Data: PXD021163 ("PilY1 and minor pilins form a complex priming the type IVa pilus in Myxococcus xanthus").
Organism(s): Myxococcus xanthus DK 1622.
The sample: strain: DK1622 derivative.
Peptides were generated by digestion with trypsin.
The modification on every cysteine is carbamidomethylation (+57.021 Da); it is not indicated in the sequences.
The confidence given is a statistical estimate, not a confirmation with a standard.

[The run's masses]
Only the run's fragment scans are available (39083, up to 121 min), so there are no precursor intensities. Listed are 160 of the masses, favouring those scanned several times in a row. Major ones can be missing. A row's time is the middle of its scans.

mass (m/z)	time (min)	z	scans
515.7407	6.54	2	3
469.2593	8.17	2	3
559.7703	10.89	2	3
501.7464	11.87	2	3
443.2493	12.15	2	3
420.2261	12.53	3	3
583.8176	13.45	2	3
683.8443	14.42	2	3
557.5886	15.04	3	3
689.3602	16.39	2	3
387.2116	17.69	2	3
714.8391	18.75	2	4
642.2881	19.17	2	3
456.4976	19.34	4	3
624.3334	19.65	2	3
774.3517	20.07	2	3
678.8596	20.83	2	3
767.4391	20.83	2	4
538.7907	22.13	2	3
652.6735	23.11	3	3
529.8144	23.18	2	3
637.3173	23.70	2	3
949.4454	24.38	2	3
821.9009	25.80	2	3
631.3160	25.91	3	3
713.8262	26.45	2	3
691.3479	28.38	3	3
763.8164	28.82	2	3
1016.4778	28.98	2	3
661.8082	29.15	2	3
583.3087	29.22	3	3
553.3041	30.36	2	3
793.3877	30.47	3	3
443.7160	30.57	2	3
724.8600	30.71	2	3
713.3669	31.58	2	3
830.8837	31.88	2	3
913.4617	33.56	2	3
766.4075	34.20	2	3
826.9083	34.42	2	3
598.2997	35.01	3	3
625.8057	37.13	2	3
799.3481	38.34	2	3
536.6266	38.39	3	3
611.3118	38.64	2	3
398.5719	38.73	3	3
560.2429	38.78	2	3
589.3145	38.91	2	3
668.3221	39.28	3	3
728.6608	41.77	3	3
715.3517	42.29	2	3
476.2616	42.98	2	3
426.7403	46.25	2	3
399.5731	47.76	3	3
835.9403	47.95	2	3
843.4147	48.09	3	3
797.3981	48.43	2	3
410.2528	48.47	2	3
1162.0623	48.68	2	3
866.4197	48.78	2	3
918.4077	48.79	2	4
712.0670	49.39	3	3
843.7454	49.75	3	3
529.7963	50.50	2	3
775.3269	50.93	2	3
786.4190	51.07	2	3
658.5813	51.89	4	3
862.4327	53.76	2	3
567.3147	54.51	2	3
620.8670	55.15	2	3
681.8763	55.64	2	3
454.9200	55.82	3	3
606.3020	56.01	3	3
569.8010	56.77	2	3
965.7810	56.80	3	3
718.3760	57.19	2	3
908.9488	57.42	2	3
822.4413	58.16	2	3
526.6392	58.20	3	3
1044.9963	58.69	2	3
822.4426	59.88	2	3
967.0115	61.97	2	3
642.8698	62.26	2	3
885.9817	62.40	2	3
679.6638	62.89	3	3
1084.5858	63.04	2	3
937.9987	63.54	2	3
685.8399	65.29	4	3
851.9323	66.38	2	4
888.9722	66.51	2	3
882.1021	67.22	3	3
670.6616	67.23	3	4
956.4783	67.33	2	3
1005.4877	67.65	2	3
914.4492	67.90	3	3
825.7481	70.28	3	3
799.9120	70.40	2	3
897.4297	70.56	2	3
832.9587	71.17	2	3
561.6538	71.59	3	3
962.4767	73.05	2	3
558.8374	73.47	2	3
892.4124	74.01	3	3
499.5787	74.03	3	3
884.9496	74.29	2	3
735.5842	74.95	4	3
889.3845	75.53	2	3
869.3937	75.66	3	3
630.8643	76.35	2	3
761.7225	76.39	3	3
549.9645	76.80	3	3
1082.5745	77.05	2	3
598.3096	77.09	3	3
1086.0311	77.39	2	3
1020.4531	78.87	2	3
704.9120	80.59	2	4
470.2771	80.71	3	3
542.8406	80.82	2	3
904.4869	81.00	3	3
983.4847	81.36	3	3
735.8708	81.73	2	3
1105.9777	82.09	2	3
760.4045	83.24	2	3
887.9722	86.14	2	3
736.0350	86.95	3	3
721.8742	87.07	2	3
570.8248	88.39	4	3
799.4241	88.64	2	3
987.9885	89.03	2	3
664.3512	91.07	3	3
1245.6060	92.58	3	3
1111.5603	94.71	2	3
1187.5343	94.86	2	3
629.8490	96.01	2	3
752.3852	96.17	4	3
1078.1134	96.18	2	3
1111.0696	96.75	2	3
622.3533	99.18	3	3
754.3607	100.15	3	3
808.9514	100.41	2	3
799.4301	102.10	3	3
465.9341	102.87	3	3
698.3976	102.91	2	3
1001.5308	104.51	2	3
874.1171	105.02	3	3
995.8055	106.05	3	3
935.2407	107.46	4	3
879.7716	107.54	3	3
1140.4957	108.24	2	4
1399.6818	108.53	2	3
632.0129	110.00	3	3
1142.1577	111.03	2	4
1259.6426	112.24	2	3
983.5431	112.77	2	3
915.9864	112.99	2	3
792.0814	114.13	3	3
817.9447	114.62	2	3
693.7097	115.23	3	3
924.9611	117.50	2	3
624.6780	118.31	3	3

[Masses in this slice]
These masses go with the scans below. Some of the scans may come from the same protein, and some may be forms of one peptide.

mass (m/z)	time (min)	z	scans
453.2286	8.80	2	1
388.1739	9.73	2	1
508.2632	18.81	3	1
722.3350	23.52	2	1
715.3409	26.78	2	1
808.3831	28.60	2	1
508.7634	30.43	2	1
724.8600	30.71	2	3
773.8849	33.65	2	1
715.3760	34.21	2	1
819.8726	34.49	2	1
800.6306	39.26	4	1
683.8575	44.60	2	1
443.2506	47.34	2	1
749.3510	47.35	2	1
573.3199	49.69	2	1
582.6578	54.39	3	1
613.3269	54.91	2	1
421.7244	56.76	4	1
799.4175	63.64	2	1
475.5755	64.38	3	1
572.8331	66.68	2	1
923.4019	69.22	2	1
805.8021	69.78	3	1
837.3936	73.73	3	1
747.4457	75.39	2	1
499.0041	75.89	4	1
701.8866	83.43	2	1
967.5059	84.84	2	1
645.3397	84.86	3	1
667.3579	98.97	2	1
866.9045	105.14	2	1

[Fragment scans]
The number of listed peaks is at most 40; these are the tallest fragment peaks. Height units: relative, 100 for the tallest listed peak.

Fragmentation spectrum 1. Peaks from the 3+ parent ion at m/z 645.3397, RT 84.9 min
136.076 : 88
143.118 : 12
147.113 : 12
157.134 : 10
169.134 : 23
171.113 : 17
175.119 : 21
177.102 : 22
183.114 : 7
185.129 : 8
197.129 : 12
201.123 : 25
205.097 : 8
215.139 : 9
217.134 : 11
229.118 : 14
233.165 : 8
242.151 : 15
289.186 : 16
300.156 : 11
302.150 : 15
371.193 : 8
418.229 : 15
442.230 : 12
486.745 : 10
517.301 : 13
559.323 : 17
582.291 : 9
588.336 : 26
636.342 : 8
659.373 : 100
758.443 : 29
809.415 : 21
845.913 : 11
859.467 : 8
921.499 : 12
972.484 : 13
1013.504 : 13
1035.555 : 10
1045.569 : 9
Ranking:
  GFPVGPSSGLNYVAAVEAAK (near certain, 99%)
Marked peaks: imm. Y at 136.08; internal GL-CO at 143.12; y1 at 147.11; internal PV-CO at 169.13; internal GL at 171.11; a2 at 177.10; internal PV at 197.13; y2-NH3 at 201.12; b2 at 205.10; internal VE at 229.12; internal VAA at 242.15; y3 at 289.19; internal AVE at 300.16; b3 at 302.15; internal AAVE at 371.19; y4 at 418.23; internal PSSGL at 442.23; y5 at 517.30; y6 at 588.34; y7 at 659.37; y8 at 758.44; y9 at 921.50; b11 at 1013.50; y10 at 1035.56

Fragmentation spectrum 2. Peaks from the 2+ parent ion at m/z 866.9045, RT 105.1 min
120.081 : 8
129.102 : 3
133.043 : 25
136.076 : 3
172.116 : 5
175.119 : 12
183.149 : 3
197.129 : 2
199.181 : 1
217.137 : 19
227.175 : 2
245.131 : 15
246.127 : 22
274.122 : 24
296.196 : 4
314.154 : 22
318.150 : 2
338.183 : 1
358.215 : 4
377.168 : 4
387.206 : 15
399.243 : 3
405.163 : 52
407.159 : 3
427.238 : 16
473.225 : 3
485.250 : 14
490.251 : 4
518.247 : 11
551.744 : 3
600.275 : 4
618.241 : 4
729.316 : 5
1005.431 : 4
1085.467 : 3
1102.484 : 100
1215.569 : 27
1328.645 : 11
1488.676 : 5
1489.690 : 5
Ranking:
  MLCILPFEEDFYR (near certain, 99%)
Marked peaks: imm. F at 120.08; imm. C(cam) at 133.04; imm. Y at 136.08; y1 at 175.12; internal IL-CO at 199.18; a2 at 217.14; internal IL at 227.18; b2 at 245.13; internal LC-CO at 246.13; internal LC at 274.12; y2 at 338.18; internal LPF at 358.22; a3 at 377.17; internal LCI at 387.21; b3 at 405.16; y3 at 485.25; a4 at 490.25; b4 at 518.25; y8++ at 551.74; y4 at 600.28; internal PFEED at 618.24; y5 at 729.32; y7 at 1005.43; y8-NH3 at 1085.47; y8 at 1102.48; y9 at 1215.57; y10 at 1328.65; y11 at 1488.68; y11 isotope at 1489.69

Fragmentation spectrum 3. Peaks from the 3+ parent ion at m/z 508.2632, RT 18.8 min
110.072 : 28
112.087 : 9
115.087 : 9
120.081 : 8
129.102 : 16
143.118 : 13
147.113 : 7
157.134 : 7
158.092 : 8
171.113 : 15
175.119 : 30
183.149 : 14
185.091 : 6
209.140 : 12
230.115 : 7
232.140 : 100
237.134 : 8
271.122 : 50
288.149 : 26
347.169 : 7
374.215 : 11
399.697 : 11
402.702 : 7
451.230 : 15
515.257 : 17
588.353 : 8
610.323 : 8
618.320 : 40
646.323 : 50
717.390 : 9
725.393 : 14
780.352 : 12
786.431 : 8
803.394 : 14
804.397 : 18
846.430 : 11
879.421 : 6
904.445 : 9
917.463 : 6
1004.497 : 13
Ranking:
  MRPPCRPLPADGR (near certain, 99%)
Marked peaks: imm. R-NH3 at 112.09; y1-NH3 at 158.09; y1 at 175.12; y2 at 232.14; b2-NH3 at 271.12; b2 at 288.15; y3 at 347.17; b6++ at 399.70; y5 at 515.26; y11++ at 618.32; b11++ at 646.32; y7 at 725.39
Probable second peptide in the scan: VAEETLGAAR, charge 2, m/z 508.77; its peaks: b2 at 171.11; y4 at 374.22; y7 at 717.39; y8 at 846.43; y9 at 917.46

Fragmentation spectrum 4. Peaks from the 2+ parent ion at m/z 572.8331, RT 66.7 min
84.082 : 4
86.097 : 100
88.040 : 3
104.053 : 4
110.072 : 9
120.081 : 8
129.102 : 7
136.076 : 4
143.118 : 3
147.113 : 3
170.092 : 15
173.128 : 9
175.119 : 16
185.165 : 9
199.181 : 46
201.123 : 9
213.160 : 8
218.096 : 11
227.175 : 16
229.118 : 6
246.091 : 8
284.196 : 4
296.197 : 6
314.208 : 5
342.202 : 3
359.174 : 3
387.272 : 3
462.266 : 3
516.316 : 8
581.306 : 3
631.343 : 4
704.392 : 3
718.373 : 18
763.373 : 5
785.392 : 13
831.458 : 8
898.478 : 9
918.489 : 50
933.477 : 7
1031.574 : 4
Ranking:
  LLSLSDELVR (toss-up, 50%)
  LLSISDELVR (toss-up, 50%)
The I/L forms fit the peaks equally well.
Marked peaks for the leading candidate: imm. L/I at 86.10; imm. D at 88.04; internal LS-CO at 173.13; y1 at 175.12; internal LV-CO at 185.17; a2 at 199.18; internal LS at 201.12; internal LV at 213.16; b2 at 227.18; b3-H2O at 296.20; b3 at 314.21; internal ELV at 342.20; y3 at 387.27; y4 at 516.32; y5 at 631.34; y6 at 718.37; y7 at 831.46; y8 at 918.49; y9 at 1031.57
Probable second peptide in the scan: NMLGFTGTFR, charge 2, m/z 572.28; its peaks: b2 at 246.09; b3 at 359.17; y5 at 581.31; y7 at 785.39; y8 at 898.48

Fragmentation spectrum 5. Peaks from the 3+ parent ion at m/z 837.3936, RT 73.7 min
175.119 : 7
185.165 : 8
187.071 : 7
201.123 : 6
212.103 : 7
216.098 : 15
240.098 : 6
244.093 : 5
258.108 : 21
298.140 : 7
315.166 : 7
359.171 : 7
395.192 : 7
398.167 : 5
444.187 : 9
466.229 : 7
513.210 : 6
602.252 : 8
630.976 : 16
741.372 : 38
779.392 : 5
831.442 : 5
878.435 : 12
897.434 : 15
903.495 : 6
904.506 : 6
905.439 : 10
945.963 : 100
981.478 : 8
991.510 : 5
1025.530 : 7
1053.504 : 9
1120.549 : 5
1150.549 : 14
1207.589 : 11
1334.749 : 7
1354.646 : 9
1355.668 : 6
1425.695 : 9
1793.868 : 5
Ranking:
  EGAFGSAPPAEAAFSELHPSGPMPR (very likely, 90%)
Marked peaks: y1 at 175.12; b2 at 187.07; internal GSA at 216.10; b3-H2O at 240.10; b3 at 258.11; internal PAE at 298.14; internal PPAE at 395.19; b5-H2O at 444.19; internal PPAEA at 466.23; b7-H2O at 602.25; y7 at 741.37; y8 at 878.44; y17++ at 897.43; y18++ at 945.96; y19++ at 981.48; y9 at 991.51; y21++ at 1053.50; y10 at 1120.55; y11 at 1207.59; y12 at 1354.65; y13 at 1425.70; y17 at 1793.87

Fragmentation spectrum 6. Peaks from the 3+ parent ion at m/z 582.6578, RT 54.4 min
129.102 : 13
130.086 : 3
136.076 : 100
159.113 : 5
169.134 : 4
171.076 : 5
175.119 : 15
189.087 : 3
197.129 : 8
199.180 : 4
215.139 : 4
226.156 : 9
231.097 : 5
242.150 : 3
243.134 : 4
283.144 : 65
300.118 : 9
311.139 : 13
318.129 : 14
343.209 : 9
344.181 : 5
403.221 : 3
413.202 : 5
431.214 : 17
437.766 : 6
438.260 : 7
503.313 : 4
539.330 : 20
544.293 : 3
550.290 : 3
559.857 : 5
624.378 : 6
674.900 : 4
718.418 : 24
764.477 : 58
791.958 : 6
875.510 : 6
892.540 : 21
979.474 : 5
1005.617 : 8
Ranking:
  YFSTELIQPKPVPAR (near certain, 99%)
Marked peaks: imm. Y at 136.08; internal PV-CO at 169.13; internal ST-H2O at 171.08; y1 at 175.12; internal ST at 189.09; internal PV at 197.13; internal EL-CO at 215.14; internal PK at 226.16; internal TE at 231.10; internal IQ at 242.15; internal EL at 243.13; a2 at 283.14; internal STE-H2O at 300.12; b2 at 311.14; internal STE at 318.13; y3 at 343.21; internal TEL at 344.18; internal STEL at 431.21; y8-NH3++ at 438.26; y9++ at 503.31; y5 at 539.33; y10++ at 559.86; y11++ at 624.38; y12++ at 674.90; y13++ at 718.42; y7 at 764.48; y14++ at 791.96; y8-NH3 at 875.51; y8 at 892.54; y9 at 1005.62

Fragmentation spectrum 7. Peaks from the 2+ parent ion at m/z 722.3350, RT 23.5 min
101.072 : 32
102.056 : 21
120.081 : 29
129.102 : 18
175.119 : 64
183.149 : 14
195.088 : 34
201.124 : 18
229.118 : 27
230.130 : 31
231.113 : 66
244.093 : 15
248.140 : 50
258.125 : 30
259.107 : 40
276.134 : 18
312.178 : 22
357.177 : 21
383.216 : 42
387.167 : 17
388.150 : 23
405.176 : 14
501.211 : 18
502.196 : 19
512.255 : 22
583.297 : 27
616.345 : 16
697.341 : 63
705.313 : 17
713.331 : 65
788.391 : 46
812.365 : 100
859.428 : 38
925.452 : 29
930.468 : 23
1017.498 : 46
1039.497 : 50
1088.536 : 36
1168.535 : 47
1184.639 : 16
Ranking:
  QFENLDNAEAHR (near certain, 99%)
Marked peaks: a1 at 101.07; imm. E at 102.06; imm. F at 120.08; y1 at 175.12; internal LD-CO at 201.12; internal LD at 229.12; internal EN at 244.09; a2 at 248.14; b2-H2O at 258.13; b2-NH3 at 259.11; b2 at 276.13; y2 at 312.18; internal ENL at 357.18; y3 at 383.22; b3-H2O at 387.17; b3-NH3 at 388.15; b3 at 405.18; b4-H2O at 501.21; b4-NH3 at 502.20; y4 at 512.26; y5 at 583.30; y6 at 697.34; p-H2O++ at 713.33; y7 at 812.37; y8 at 925.45; y9 at 1039.50; y10 at 1168.54

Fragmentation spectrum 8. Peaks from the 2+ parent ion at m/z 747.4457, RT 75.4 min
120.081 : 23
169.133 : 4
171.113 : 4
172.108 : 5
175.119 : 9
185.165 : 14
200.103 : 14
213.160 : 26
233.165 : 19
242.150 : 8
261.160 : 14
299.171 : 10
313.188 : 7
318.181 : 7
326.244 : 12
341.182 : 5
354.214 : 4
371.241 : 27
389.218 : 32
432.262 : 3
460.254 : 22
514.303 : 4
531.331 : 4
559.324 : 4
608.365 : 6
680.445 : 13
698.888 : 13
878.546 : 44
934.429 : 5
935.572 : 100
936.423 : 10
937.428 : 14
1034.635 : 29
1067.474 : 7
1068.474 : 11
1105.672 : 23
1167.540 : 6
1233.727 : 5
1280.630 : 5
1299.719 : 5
Ranking:
  FLQAVGPTPLVPVR (near certain, 99%)
Marked peaks: imm. F at 120.08; internal AV at 171.11; internal QA-CO at 172.11; y1 at 175.12; internal LV-CO at 185.17; internal QA at 200.10; internal LV at 213.16; a2 at 233.17; internal LQ at 242.15; b2 at 261.16; internal QAV at 299.17; internal LQA at 313.19; y3-NH3 at 354.21; y3 at 371.24; b3 at 389.22; a4 at 432.26; b4 at 460.25; a5 at 531.33; b5 at 559.32; y12-H2O++ at 608.37; y6 at 680.45; y8 at 878.55; y9 at 935.57; y10 at 1034.64; y11 at 1105.67; y12 at 1233.73

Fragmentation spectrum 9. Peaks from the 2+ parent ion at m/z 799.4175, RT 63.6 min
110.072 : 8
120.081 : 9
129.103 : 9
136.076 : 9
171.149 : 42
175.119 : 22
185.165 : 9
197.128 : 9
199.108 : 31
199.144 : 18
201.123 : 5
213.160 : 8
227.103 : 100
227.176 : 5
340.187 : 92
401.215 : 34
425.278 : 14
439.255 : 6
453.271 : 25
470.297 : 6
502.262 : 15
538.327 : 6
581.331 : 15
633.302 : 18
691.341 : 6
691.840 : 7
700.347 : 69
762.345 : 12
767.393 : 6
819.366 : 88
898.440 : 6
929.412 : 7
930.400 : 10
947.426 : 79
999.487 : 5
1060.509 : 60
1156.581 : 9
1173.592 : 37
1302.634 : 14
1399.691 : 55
Ranking:
  VVPELLQGEMTPER (near certain, 99%)
Marked peaks: a2 at 171.15; y1 at 175.12; internal VP at 197.13; internal TP at 199.11; b2 at 199.14; internal PE at 227.10; internal LL at 227.18; internal PEL at 340.19; y3 at 401.22; internal VPEL at 439.26; internal PELL at 453.27; y4 at 502.26; b5 at 538.33; internal PELLQ at 581.33; y5 at 633.30; y12-H2O++ at 691.34; y12-NH3++ at 691.84; y12++ at 700.35; y6 at 762.35; y7 at 819.37; y8-H2O at 929.41; y8-NH3 at 930.40; y8 at 947.43; y9 at 1060.51; y10 at 1173.59; y11 at 1302.63; y12 at 1399.69

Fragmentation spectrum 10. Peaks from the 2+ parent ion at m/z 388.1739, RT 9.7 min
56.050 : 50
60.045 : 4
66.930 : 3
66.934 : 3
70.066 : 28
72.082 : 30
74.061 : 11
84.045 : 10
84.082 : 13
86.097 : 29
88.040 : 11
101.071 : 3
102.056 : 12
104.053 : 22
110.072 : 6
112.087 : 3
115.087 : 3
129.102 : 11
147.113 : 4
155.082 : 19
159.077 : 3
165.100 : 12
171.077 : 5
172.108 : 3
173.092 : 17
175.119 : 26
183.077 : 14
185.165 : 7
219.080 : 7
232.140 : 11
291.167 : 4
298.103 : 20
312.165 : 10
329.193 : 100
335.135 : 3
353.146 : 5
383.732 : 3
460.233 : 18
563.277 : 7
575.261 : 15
Ranking:
  EADMPGR (near certain, 99%)
Marked peaks: imm. P at 70.07; imm. E-H2O at 84.05; imm. D at 88.04; a1 at 102.06; imm. M at 104.05; imm. R-NH3 at 112.09; internal PG at 155.08; a2 at 173.09; y1 at 175.12; b2-H2O at 183.08; y2 at 232.14; b3-H2O at 298.10; y3-NH3 at 312.17; y3 at 329.19; y4 at 460.23; y5 at 575.26

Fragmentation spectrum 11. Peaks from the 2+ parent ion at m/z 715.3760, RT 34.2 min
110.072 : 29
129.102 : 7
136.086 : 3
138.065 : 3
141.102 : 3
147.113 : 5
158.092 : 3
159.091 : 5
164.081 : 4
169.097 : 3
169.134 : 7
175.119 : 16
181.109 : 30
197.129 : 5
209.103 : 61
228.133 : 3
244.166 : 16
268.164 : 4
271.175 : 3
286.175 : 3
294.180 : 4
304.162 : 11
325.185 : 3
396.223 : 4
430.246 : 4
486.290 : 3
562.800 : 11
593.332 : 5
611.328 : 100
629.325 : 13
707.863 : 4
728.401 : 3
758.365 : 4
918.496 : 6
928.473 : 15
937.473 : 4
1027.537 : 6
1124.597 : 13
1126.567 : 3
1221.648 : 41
Ranking:
  HAPPVGLEPVEER (near certain, 99%)
Marked peaks: imm. H at 110.07; internal AP-CO at 141.10; y1-NH3 at 158.09; internal AP at 169.10; internal PV-CO at 169.13; y1 at 175.12; a2 at 181.11; internal PV at 197.13; b2 at 209.10; internal PPV at 294.18; y2 at 304.16; y10++ at 562.80; internal PPVGLE at 593.33; y11++ at 611.33; y5 at 629.33; y6 at 758.37; y8 at 928.47; y9 at 1027.54; y10 at 1124.60; y11 at 1221.65

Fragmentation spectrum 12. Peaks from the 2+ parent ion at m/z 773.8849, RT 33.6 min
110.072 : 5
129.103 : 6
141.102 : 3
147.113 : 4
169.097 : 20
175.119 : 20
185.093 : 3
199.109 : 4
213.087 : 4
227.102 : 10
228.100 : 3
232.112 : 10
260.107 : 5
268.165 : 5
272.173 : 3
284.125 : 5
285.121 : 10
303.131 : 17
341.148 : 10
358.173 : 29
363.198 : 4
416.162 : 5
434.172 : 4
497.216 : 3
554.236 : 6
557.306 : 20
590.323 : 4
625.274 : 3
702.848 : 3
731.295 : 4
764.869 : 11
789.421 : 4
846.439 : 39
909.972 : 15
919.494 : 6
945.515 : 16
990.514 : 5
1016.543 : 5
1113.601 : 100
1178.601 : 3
Ranking:
  SSAGMPAVGAQAGVSTR (near certain, 99%)
Marked peaks: internal PA-CO at 141.10; internal PA at 169.10; y1 at 175.12; b3-H2O at 228.10; internal AGM at 260.11; internal PAV at 268.17; b4-H2O at 285.12; b4 at 303.13; y3 at 363.20; b5-H2O at 416.16; b5 at 434.17; y12++ at 557.31; y6 at 590.32; p-H2O++ at 764.87; y8 at 789.42; y9 at 846.44; y10 at 945.52; y11 at 1016.54; y12 at 1113.60

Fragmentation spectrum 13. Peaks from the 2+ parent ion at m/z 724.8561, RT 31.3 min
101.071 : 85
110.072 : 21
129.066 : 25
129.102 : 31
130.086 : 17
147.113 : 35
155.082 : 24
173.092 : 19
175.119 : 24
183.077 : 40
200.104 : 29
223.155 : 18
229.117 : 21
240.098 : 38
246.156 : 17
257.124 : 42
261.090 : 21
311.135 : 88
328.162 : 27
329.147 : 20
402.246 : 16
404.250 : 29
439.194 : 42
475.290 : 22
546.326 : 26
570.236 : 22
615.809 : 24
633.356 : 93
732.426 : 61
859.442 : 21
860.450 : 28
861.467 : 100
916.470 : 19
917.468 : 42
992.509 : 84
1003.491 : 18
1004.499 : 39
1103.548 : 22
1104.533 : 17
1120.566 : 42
Ranking:
  EAQQMEVSAASAVK (near certain, 99%)
Marked peaks: imm. Q at 101.07; y1-H2O at 129.10; y1-NH3 at 130.09; y1 at 147.11; a2 at 173.09; b2-H2O at 183.08; internal AQ at 200.10; internal EV at 229.12; internal QQ at 257.12; internal ME at 261.09; b3-H2O at 311.14; internal AQQ at 328.16; b3 at 329.15; y4 at 404.25; b4-H2O at 439.19; y5 at 475.29; y6 at 546.33; b5-H2O at 570.24; y12-H2O++ at 615.81; y7 at 633.36; y8 at 732.43; y9 at 861.47; y10 at 992.51; y11-NH3 at 1103.55; y11 at 1120.57

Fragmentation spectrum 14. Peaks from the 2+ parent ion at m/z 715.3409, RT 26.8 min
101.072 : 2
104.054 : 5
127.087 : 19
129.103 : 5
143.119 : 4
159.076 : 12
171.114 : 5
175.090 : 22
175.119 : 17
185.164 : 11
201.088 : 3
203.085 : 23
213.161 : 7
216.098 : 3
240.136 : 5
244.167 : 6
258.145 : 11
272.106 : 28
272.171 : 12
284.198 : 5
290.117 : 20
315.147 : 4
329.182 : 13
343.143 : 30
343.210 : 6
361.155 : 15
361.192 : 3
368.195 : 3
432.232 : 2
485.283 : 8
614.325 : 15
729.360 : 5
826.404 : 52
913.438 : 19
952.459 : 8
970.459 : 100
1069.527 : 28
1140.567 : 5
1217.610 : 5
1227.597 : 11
Ranking:
  AMSAVGSPDEAAAPR (near certain, 99%)
Marked peaks: imm. M at 104.05; internal AV-CO at 143.12; internal SA at 159.08; internal AV at 171.11; a2 at 175.09; y1 at 175.12; internal EA at 201.09; b2 at 203.09; internal AAP at 240.14; internal SAV at 258.15; b3-H2O at 272.11; y2 at 272.17; b3 at 290.12; b4-H2O at 343.14; y3 at 343.21; b4 at 361.16; y5 at 485.28; y6 at 614.33; y7 at 729.36; y8 at 826.40; y9 at 913.44; y10 at 970.46; y11 at 1069.53; y12 at 1140.57; y13 at 1227.60

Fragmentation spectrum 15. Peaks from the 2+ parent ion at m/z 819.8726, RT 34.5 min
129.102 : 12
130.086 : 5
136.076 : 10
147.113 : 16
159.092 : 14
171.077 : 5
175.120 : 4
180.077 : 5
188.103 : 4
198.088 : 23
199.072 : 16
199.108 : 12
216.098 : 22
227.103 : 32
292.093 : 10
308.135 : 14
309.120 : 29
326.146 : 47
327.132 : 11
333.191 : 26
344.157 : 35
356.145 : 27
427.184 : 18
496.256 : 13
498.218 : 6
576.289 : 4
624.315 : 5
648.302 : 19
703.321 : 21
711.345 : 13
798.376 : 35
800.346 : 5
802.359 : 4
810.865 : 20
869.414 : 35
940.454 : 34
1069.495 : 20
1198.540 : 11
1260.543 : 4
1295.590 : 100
Ranking:
  QSQPEEAASSQYWK (near certain, 99%)
Marked peaks: y1-H2O at 129.10; y1-NH3 at 130.09; imm. Y at 136.08; y1 at 147.11; imm. W at 159.09; a2 at 188.10; b2-H2O at 198.09; b2-NH3 at 199.07; internal PE-CO at 199.11; b2 at 216.10; internal PE at 227.10; b3-H2O at 326.15; b3-NH3 at 327.13; y2 at 333.19; b3 at 344.16; internal PEE at 356.15; internal PEEA at 427.18; y3 at 496.26; internal PEEAA at 498.22; y4 at 624.32; y11++ at 648.30; y12-H2O++ at 703.32; y5 at 711.35; y6 at 798.38; p-H2O++ at 810.87; y7 at 869.41; y8 at 940.45; y9 at 1069.50; y10 at 1198.54; y11 at 1295.59

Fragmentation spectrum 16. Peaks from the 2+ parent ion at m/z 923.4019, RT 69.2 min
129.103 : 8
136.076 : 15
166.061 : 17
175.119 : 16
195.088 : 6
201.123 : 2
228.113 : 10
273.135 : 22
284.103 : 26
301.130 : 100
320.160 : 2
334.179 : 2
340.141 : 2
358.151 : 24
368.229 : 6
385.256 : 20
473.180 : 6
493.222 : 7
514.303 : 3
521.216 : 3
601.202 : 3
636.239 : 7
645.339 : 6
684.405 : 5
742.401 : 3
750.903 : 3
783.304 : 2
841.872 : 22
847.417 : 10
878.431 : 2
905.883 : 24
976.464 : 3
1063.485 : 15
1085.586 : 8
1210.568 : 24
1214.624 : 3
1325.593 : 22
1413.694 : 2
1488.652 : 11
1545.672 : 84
Ranking:
  YHGYDFSEAMMEPLR (near certain, 99%)
Marked peaks: imm. Y at 136.08; y1 at 175.12; internal HG at 195.09; a2 at 273.14; b2 at 301.13; b3-H2O at 340.14; b3 at 358.15; y3-NH3 at 368.23; y3 at 385.26; internal HGYD at 473.18; a4 at 493.22; y4 at 514.30; b4 at 521.22; b5 at 636.24; y5 at 645.34; b6 at 783.30; y14++ at 841.87; y7 at 847.42; y8 at 976.46; y9 at 1063.49; y10 at 1210.57; y11 at 1325.59; y12 at 1488.65; y13 at 1545.67

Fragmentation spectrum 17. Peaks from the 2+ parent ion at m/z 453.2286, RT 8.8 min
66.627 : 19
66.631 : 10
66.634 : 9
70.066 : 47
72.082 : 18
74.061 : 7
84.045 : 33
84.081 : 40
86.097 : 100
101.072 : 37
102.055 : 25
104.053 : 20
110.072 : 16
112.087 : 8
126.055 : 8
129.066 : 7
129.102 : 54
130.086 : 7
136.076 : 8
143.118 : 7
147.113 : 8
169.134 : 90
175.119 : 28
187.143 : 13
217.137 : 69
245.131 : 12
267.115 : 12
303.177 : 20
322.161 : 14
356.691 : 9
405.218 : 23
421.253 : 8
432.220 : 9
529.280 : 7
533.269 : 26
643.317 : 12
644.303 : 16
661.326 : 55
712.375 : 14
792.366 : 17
Ranking:
  LMQTEQR (near certain, 99%)
Marked peaks: imm. T at 74.06; imm. E-H2O at 84.05; imm. L/I at 86.10; imm. Q at 101.07; imm. E at 102.06; imm. M at 104.05; imm. R-NH3 at 112.09; y1 at 175.12; a2 at 217.14; b2 at 245.13; y2 at 303.18; y5-H2O++ at 322.16; y3 at 432.22; y4 at 533.27; y5-H2O at 643.32; y5-NH3 at 644.30; y5 at 661.33; y6 at 792.37

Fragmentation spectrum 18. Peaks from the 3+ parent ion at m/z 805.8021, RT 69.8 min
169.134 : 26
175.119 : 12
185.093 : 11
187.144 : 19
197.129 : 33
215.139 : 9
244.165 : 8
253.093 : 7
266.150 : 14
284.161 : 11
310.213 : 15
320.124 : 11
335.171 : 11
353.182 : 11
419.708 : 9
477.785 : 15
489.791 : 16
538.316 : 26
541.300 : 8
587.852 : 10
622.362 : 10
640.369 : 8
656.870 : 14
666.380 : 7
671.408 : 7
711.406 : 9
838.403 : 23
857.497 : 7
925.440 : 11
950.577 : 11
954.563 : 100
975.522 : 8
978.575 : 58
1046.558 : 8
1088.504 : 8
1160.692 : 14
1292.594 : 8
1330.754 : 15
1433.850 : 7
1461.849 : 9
Ranking: unknown

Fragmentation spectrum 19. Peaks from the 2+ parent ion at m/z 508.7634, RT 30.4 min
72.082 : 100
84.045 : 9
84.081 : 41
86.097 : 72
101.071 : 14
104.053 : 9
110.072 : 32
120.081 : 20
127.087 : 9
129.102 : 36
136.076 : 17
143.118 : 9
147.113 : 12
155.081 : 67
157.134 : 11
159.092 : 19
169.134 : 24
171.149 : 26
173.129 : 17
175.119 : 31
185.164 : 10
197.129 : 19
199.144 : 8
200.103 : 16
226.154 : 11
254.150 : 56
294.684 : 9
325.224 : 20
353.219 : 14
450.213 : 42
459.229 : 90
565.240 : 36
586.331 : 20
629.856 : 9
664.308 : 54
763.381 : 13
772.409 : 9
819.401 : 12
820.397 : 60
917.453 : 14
Ranking:
  VPGVVDGMSR (near certain, 99%)
Marked peaks: imm. V at 72.08; imm. M at 104.05; internal PG-CO at 127.09; internal PG at 155.08; a2 at 169.13; internal VV-CO at 171.15; y1 at 175.12; b2 at 197.13; internal VV at 199.14; a3 at 226.15; b3 at 254.15; a4 at 325.22; b4 at 353.22; y4 at 450.21; y9++ at 459.23; y5 at 565.24; y6 at 664.31; y7 at 763.38; y8 at 820.40; y9 at 917.45

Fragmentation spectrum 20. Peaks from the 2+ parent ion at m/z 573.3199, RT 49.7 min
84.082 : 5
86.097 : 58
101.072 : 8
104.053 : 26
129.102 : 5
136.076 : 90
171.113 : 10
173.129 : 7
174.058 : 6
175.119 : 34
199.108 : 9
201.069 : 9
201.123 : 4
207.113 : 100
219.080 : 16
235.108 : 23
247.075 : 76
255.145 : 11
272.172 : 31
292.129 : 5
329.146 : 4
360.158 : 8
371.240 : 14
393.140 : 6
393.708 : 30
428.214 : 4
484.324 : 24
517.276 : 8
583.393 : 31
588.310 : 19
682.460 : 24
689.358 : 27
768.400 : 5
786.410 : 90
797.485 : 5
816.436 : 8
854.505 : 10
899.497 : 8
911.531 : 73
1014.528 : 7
Ranking:
  AYGGDVVLVPR (near certain, 99%)
Marked peaks: imm. L/I at 86.10; imm. Y at 136.08; y1 at 175.12; a2 at 207.11; b2 at 235.11; y2-NH3 at 255.15; y2 at 272.17; b3 at 292.13; internal GGDV at 329.15; y3 at 371.24; internal YGGD at 393.14; y4 at 484.32; y5 at 583.39; y6 at 682.46; y7 at 797.49; y8 at 854.51; y9 at 911.53
Probable second peptide in the scan: MDLPTANLDR, charge 2, m/z 573.29; its peaks: b2 at 247.08; b3 at 360.16; y4 at 517.28; y5 at 588.31; y6 at 689.36; y7 at 786.41; y8 at 899.50; y9 at 1014.53

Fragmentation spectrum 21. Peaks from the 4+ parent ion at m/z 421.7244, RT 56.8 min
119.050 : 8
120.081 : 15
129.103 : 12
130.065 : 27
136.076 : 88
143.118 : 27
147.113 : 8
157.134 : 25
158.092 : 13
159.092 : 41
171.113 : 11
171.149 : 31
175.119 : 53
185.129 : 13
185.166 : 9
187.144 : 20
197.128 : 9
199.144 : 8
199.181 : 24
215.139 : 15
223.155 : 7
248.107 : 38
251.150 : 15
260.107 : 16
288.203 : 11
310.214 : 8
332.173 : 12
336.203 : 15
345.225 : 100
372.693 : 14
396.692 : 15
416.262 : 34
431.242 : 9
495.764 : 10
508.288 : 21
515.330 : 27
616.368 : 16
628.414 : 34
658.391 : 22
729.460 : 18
Ranking:
  VVHLFHQEWYGIR (near certain, 99%)
Marked peaks: imm. F at 120.08; imm. Y at 136.08; internal GI-CO at 143.12; y1-NH3 at 158.09; imm. W at 159.09; internal GI at 171.11; a2 at 171.15; y1 at 175.12; b2 at 199.14; internal HL-CO at 223.16; internal HL at 251.15; y2 at 288.20; b3 at 336.20; y3 at 345.23; b7++ at 431.24; b8++ at 495.76; y4 at 508.29

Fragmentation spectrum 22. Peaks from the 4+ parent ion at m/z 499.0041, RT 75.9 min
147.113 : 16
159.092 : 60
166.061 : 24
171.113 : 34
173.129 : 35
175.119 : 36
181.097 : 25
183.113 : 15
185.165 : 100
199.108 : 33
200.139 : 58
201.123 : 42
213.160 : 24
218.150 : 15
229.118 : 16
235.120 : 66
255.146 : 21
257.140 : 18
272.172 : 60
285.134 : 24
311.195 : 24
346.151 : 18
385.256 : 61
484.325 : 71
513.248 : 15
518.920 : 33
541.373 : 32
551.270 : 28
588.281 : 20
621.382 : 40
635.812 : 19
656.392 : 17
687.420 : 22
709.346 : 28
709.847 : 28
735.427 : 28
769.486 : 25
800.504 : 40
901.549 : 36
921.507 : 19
Ranking:
  LVEPHFSMMWNHVIPR (near certain, 99%)
Marked peaks: imm. W at 159.09; y1 at 175.12; a2 at 185.17; internal VE-CO at 201.12; b2 at 213.16; internal VE at 229.12; internal PH at 235.12; y2-NH3 at 255.15; internal HF-CO at 257.14; y2 at 272.17; internal HF at 285.13; y5++ at 311.20; y3 at 385.26; y4 at 484.33; y12+++ at 518.92; y13+++ at 551.27; y5 at 621.38; y10++ at 635.81; y11++ at 709.35; y11++ isotope at 709.85; y6 at 735.43; y7 at 921.51

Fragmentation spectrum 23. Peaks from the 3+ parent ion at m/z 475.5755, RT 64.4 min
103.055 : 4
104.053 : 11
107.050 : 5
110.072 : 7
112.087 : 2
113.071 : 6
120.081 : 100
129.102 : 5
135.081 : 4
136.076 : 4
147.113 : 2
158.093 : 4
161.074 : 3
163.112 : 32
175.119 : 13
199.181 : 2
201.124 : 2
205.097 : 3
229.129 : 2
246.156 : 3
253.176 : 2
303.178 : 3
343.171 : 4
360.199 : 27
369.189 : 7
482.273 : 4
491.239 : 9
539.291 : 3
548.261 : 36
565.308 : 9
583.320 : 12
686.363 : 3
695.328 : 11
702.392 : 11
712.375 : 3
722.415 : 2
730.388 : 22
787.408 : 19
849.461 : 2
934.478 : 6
Ranking:
  RPDLTFFGMGGAR (near certain, 99%)
Marked peaks: imm. M at 104.05; imm. R-NH3 at 112.09; imm. F at 120.08; y1-NH3 at 158.09; y1 at 175.12; internal FG at 205.10; y2-NH3 at 229.13; y2 at 246.16; y3 at 303.18; y4-NH3 at 343.17; y4 at 360.20; b3 at 369.19; b4 at 482.27; y5 at 491.24; y6 at 548.26; b5-H2O at 565.31; b5 at 583.32; y7 at 695.33; a6 at 702.39; b6-H2O at 712.38; b6 at 730.39; b8 at 934.48

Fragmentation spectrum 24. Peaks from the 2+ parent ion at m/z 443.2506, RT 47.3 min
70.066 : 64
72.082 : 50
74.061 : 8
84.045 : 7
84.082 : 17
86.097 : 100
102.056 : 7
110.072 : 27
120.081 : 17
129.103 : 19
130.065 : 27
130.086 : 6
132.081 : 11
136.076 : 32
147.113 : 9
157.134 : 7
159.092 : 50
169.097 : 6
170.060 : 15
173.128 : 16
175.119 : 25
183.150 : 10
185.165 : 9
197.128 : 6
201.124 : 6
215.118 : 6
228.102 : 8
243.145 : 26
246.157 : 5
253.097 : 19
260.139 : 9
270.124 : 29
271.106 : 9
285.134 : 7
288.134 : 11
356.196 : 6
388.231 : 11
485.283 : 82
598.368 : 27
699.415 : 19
Ranking:
  WTLPAAAR (near certain, 99%)
Marked peaks: imm. P at 70.07; imm. T at 74.06; imm. L/I at 86.10; imm. W at 159.09; internal PA at 169.10; y1 at 175.12; y5++ at 243.15; y2 at 246.16; a2 at 260.14; b2-H2O at 270.12; b2 at 288.13; y4 at 388.23; y5 at 485.28; y6 at 598.37; y7 at 699.42

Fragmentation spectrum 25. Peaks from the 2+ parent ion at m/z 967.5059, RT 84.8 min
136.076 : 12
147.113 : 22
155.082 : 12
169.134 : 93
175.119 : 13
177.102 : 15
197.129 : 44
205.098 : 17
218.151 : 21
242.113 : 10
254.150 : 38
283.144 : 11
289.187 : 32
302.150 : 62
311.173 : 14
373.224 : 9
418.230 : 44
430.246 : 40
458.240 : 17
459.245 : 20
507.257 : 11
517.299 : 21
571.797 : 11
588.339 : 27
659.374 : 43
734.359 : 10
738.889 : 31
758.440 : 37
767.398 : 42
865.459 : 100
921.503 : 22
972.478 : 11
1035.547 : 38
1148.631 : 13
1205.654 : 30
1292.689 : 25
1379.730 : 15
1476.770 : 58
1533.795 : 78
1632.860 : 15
Same neutral mass as scan 1, at another charge and at about the same time. The peaks in common include that scan's y3, y4, y5, y6, y7, y8, y9 and y10.
Ranking:
  GFPVGPSSGLNYVAAVEAAK (near certain, 99%)
Marked peaks: imm. Y at 136.08; y1 at 147.11; internal GP at 155.08; internal PV-CO at 169.13; a2 at 177.10; internal PV at 197.13; b2 at 205.10; y2 at 218.15; internal GPS at 242.11; internal PVG at 254.15; y3 at 289.19; b3 at 302.15; y4 at 418.23; a5 at 430.25; b5 at 458.24; y5 at 517.30; y6 at 588.34; y7 at 659.37; y15++ at 738.89; y8 at 758.44; y16++ at 767.40; y18++ at 865.46; y9 at 921.50; y10 at 1035.55; y11 at 1148.63; y12 at 1205.65; y13 at 1292.69; y14 at 1379.73; y15 at 1476.77; y16 at 1533.80; y17 at 1632.86

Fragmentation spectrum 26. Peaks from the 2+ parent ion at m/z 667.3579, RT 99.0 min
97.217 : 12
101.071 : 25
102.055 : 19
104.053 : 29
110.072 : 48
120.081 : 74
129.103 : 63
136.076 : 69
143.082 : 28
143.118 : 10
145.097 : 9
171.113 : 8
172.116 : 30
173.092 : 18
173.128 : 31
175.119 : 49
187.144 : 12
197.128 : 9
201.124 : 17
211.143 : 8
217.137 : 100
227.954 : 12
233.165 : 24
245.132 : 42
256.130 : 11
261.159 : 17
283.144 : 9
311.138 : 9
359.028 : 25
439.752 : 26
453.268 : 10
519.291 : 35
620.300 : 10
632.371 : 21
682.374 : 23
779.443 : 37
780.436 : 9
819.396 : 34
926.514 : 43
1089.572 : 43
Ranking:
  MLYFFLGSSLR (very likely, 90%)
Marked peaks: imm. M at 104.05; imm. F at 120.08; imm. Y at 136.08; internal LG-CO at 143.12; internal LG at 171.11; internal SL-CO at 173.13; y1 at 175.12; internal SL at 201.12; a2 at 217.14; internal FL-CO at 233.17; b2 at 245.13; internal FL at 261.16; internal YF-CO at 283.14; internal YF at 311.14; y5 at 519.29; y6 at 632.37; y7 at 779.44; y8 at 926.51; y9 at 1089.57

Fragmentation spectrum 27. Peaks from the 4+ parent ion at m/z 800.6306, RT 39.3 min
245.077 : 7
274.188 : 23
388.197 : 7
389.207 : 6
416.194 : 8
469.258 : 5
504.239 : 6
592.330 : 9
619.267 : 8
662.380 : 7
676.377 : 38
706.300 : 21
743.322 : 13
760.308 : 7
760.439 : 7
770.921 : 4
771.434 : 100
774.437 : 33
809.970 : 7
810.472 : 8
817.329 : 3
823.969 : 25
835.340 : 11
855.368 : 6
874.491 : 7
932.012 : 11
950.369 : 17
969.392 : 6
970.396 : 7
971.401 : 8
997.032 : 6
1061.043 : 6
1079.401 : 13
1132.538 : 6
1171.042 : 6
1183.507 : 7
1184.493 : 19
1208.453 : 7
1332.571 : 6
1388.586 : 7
Ranking:
  RTGSVSAVRPTAPAPVVTDEEEDESDDDVR (near certain, 99%)
Marked peaks: internal DE at 245.08; y2 at 274.19; y3 at 389.21; y4 at 504.24; b12++ at 592.33; y5 at 619.27; b14++ at 676.38; y6 at 706.30; b16++ at 774.44; y7-H2O at 817.33; b17++ at 823.97; y7 at 835.34; b18++ at 874.49; b19++ at 932.01; y8 at 950.37; b21++ at 1061.04; y9 at 1079.40; y10 at 1208.45

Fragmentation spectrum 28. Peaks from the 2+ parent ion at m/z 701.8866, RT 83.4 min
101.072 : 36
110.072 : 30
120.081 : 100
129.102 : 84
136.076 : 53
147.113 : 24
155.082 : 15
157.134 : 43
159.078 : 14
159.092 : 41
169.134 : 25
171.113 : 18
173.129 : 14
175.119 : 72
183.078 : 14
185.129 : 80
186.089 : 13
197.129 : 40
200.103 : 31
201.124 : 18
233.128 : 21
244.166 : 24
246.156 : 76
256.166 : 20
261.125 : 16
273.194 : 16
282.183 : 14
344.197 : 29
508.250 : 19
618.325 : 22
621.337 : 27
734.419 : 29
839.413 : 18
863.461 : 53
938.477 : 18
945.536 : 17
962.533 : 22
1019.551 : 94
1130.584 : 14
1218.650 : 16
Ranking:
  LAAQGVELLFDAR (near certain, 99%)
Marked peaks: imm. Q at 101.07; imm. F at 120.08; a2 at 157.13; y1 at 175.12; b2 at 185.13; internal QG at 186.09; internal AQ at 200.10; y2 at 246.16; b3 at 256.17; y4 at 508.25; y5 at 621.34; y6 at 734.42; y7 at 863.46; y8 at 962.53; y9 at 1019.55; y10-NH3 at 1130.58; y11 at 1218.65

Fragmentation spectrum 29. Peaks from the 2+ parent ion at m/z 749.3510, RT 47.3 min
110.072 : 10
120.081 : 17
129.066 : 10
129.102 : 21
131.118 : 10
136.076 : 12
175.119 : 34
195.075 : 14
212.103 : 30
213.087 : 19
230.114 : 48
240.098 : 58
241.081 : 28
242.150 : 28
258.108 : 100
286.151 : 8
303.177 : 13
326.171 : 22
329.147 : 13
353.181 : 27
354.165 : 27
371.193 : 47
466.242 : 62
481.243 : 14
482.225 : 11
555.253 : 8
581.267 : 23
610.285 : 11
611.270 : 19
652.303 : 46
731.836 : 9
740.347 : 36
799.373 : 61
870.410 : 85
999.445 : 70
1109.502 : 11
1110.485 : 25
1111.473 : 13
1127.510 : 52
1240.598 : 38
Ranking:
  QEIQEAFADYQR (near certain, 99%)
Marked peaks: imm. F at 120.08; imm. Y at 136.08; y1 at 175.12; a2 at 230.11; b2-H2O at 240.10; b2-NH3 at 241.08; internal IQ at 242.15; b2 at 258.11; y2-NH3 at 286.15; y2 at 303.18; internal QEA at 329.15; b3-H2O at 353.18; b3-NH3 at 354.17; b3 at 371.19; y3 at 466.24; b4-H2O at 481.24; b4-NH3 at 482.23; y9-H2O++ at 555.25; y4 at 581.27; b5-H2O at 610.29; b5-NH3 at 611.27; y5 at 652.30; p-H2O++ at 740.35; y6 at 799.37; y7 at 870.41; y8 at 999.45; y9-H2O at 1109.50; y9-NH3 at 1110.49; y9 at 1127.51; y10 at 1240.60

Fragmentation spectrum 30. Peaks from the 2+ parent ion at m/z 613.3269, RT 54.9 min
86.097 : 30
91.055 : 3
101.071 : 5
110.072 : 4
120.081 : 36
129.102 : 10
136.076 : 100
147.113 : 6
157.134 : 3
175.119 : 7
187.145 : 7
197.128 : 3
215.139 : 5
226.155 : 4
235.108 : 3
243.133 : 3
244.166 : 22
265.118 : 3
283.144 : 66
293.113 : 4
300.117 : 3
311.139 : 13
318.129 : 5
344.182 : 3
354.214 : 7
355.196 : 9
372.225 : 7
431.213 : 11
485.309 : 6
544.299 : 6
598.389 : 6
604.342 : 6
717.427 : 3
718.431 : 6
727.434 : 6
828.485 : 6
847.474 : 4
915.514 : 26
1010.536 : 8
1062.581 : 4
Compared with scan 6, this peptide measures about 520.31 Da lighter. Recurring here: scan 6's b2. Moved by the same mass: scan 6's y7 to 244.17 (y2 here), y8 to 372.23 (y3 here), y9 to 485.31 (y4 here).
Ranking:
  YFSTELIQPK (near certain, 99%)
Marked peaks: imm. L/I at 86.10; imm. Q at 101.07; imm. F at 120.08; y1-H2O at 129.10; imm. Y at 136.08; y1 at 147.11; internal EL-CO at 215.14; y2-H2O at 226.16; internal FS at 235.11; internal EL at 243.13; y2 at 244.17; a2 at 283.14; internal STE-H2O at 300.12; b2 at 311.14; internal STE at 318.13; internal TEL at 344.18; y3-H2O at 354.21; y3-NH3 at 355.20; y3 at 372.23; internal STEL at 431.21; y4 at 485.31; y5 at 598.39; y6 at 727.43; y7 at 828.49; y8 at 915.51; y9 at 1062.58

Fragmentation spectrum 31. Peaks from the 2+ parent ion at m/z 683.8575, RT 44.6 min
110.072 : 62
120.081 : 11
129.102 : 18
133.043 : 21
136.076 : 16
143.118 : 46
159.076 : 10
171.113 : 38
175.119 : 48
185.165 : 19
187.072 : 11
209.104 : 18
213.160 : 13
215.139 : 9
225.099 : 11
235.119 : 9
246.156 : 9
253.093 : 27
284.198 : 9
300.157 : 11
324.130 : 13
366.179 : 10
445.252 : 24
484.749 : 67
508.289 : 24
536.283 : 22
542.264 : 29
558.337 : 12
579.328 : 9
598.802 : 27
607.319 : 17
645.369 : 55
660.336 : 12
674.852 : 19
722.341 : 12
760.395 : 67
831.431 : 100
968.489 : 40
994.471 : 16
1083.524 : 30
Ranking:
  GLLDHADSLGAAAR (near certain, 99%)
Marked peaks: imm. H at 110.07; a2 at 143.12; internal AD-CO at 159.08; b2 at 171.11; y1 at 175.12; internal AD at 187.07; internal HA at 209.10; internal DH-CO at 225.10; y2 at 246.16; internal DH at 253.09; b3 at 284.20; internal DHA at 324.13; internal LDH at 366.18; y5 at 445.25; y10++ at 484.75; a5 at 508.29; b5 at 536.28; y11++ at 542.26; y6 at 558.34; a6 at 579.33; y12++ at 598.80; b6 at 607.32; y7 at 645.37; p-H2O++ at 674.85; b7 at 722.34; y8 at 760.40; y9 at 831.43; y10 at 968.49; y11 at 1083.52

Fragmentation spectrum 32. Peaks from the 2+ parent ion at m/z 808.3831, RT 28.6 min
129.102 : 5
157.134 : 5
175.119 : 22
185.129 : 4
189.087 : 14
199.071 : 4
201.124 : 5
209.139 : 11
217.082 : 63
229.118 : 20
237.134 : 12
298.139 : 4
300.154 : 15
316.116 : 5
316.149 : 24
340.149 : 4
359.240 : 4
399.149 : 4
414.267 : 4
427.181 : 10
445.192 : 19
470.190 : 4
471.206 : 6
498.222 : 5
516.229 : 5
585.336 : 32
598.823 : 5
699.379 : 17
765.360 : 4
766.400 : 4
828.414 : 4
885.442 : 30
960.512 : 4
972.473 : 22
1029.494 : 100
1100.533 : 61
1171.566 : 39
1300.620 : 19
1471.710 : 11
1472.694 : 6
Ranking:
  SEVEAAGSGENPEALR (near certain, 99%)
Marked peaks: internal AL-CO at 157.13; y1 at 175.12; internal AL at 185.13; a2 at 189.09; b2-H2O at 199.07; internal EV-CO at 201.12; b2 at 217.08; internal EV at 229.12; b3-H2O at 298.14; internal VEA at 300.15; b3 at 316.15; y3 at 359.24; b4-H2O at 427.18; b4 at 445.19; internal ENPE at 470.19; b5-H2O at 498.22; b5 at 516.23; y5 at 585.34; y6 at 699.38; y7 at 828.41; y8 at 885.44; y9 at 972.47; y10 at 1029.49; y11 at 1100.53; y12 at 1171.57; y13 at 1300.62

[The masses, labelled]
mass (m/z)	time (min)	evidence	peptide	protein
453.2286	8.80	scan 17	LMQTEQR	Methyltransferase type 12 domain-containing protein (Q1D3I5)
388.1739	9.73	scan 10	EADMPGR	Cysteine synthase (Q1DDM0)
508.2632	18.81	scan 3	MRPPCRPLPADGR	Cysteine synthase (Q1DDM0)
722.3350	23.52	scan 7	QFENLDNAEAHR	Cysteine synthase (Q1DDM0)
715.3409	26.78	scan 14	AMSAVGSPDEAAAPR	Serine/threonine protein kinase (Q1CY31)
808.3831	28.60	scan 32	SEVEAAGSGENPEALR	Serine/threonine protein kinase (Q1CY31)
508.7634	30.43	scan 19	VPGVVDGMSR	Cysteine synthase (Q1DDM0)
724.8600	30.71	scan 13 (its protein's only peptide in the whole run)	EAQQMEVSAASAVK	Chaperonin (HSP60) family protein (Q1CXK2) (rests on one peptide)
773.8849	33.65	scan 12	SSAGMPAVGAQAGVSTR	Serine/threonine protein kinase (Q1CY31)
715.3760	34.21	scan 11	HAPPVGLEPVEER	Methyltransferase type 12 domain-containing protein (Q1D3I5)
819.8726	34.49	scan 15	QSQPEEAASSQYWK	Methyltransferase type 12 domain-containing protein (Q1D3I5)
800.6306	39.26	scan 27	RTGSVSAVRPTAPAPVVTDEEEDESDDDVR	Serine/threonine protein kinase (Q1CY31)
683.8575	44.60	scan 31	GLLDHADSLGAAAR	Pirin family protein (Q1DA70)
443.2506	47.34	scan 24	WTLPAAAR	Pirin family protein (Q1DA70)
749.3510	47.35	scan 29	QEIQEAFADYQR	Pirin family protein (Q1DA70)
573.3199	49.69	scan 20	AYGGDVVLVPR	Cysteine synthase (Q1DDM0)
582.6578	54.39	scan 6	YFSTELIQPKPVPAR	Cysteine synthase (Q1DDM0)
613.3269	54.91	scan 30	YFSTELIQPK	Cysteine synthase (Q1DDM0)
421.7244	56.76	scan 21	VVHLFHQEWYGIR	Methyltransferase type 12 domain-containing protein (Q1D3I5)
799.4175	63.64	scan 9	VVPELLQGEMTPER	lpxB
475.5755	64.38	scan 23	RPDLTFFGMGGAR	lpxB
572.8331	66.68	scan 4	LLSLSDELVR (I or L uncertain)	Methyltransferase type 12 domain-containing protein (Q1D3I5)
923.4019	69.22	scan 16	YHGYDFSEAMMEPLR	Methyltransferase type 12 domain-containing protein (Q1D3I5)
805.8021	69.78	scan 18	unknown	-
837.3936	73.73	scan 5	EGAFGSAPPAEAAFSELHPSGPMPR	Serine/threonine protein kinase (Q1CY31)
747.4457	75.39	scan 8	FLQAVGPTPLVPVR	Cysteine synthase (Q1DDM0)
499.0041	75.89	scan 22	LVEPHFSMMWNHVIPR	Pirin family protein (Q1DA70)
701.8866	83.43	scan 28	LAAQGVELLFDAR	lpxB
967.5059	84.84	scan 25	GFPVGPSSGLNYVAAVEAAK	Cysteine synthase (Q1DDM0)
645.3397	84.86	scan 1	GFPVGPSSGLNYVAAVEAAK	Cysteine synthase (Q1DDM0)
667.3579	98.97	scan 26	MLYFFLGSSLR	Pirin family protein (Q1DA70)
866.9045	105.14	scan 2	MLCILPFEEDFYR	lpxB

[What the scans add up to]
- Scans 1, 3, 6, 7, 8, 10, 19, 20, 25 and 30: 9 peptides of Cysteine synthase (MXAN_0992, Q1DDM0). These scans cover residues 1-27, 113-123, 148-159, 226-235, 239-245, 266-285 and 304-318 of its 321 residues.
- Scans 2, 9, 23 and 28: 4 peptides of Lipid-A-disaccharide synthase (lpxB, Q1D393). These scans cover residues 31-56, 141-153 and 319-332 of its 383 residues.
- Scans 4, 11, 15, 16, 17 and 21: 6 peptides of Methyltransferase type 12 domain-containing protein (MXAN_4620, Q1D3I5). These scans cover residues 60-73, 105-111, 141-168, 350-359 and 408-420 of its 724 residues.
- Scans 5, 12, 14, 27 and 32: 5 peptides of Serine/threonine protein kinase (MXAN_6570, Q1CY31). These scans cover residues 634-658, 679-693, 696-712, 965-994 and 1211-1226 of its 1243 residues.
- Scans 22, 24, 26, 29 and 31: 5 peptides of Pirin family protein (MXAN_2232, Q1DA70). These scans cover residues 90-103, 150-165, 219-226, 231-241 and 296-307 of its 341 residues.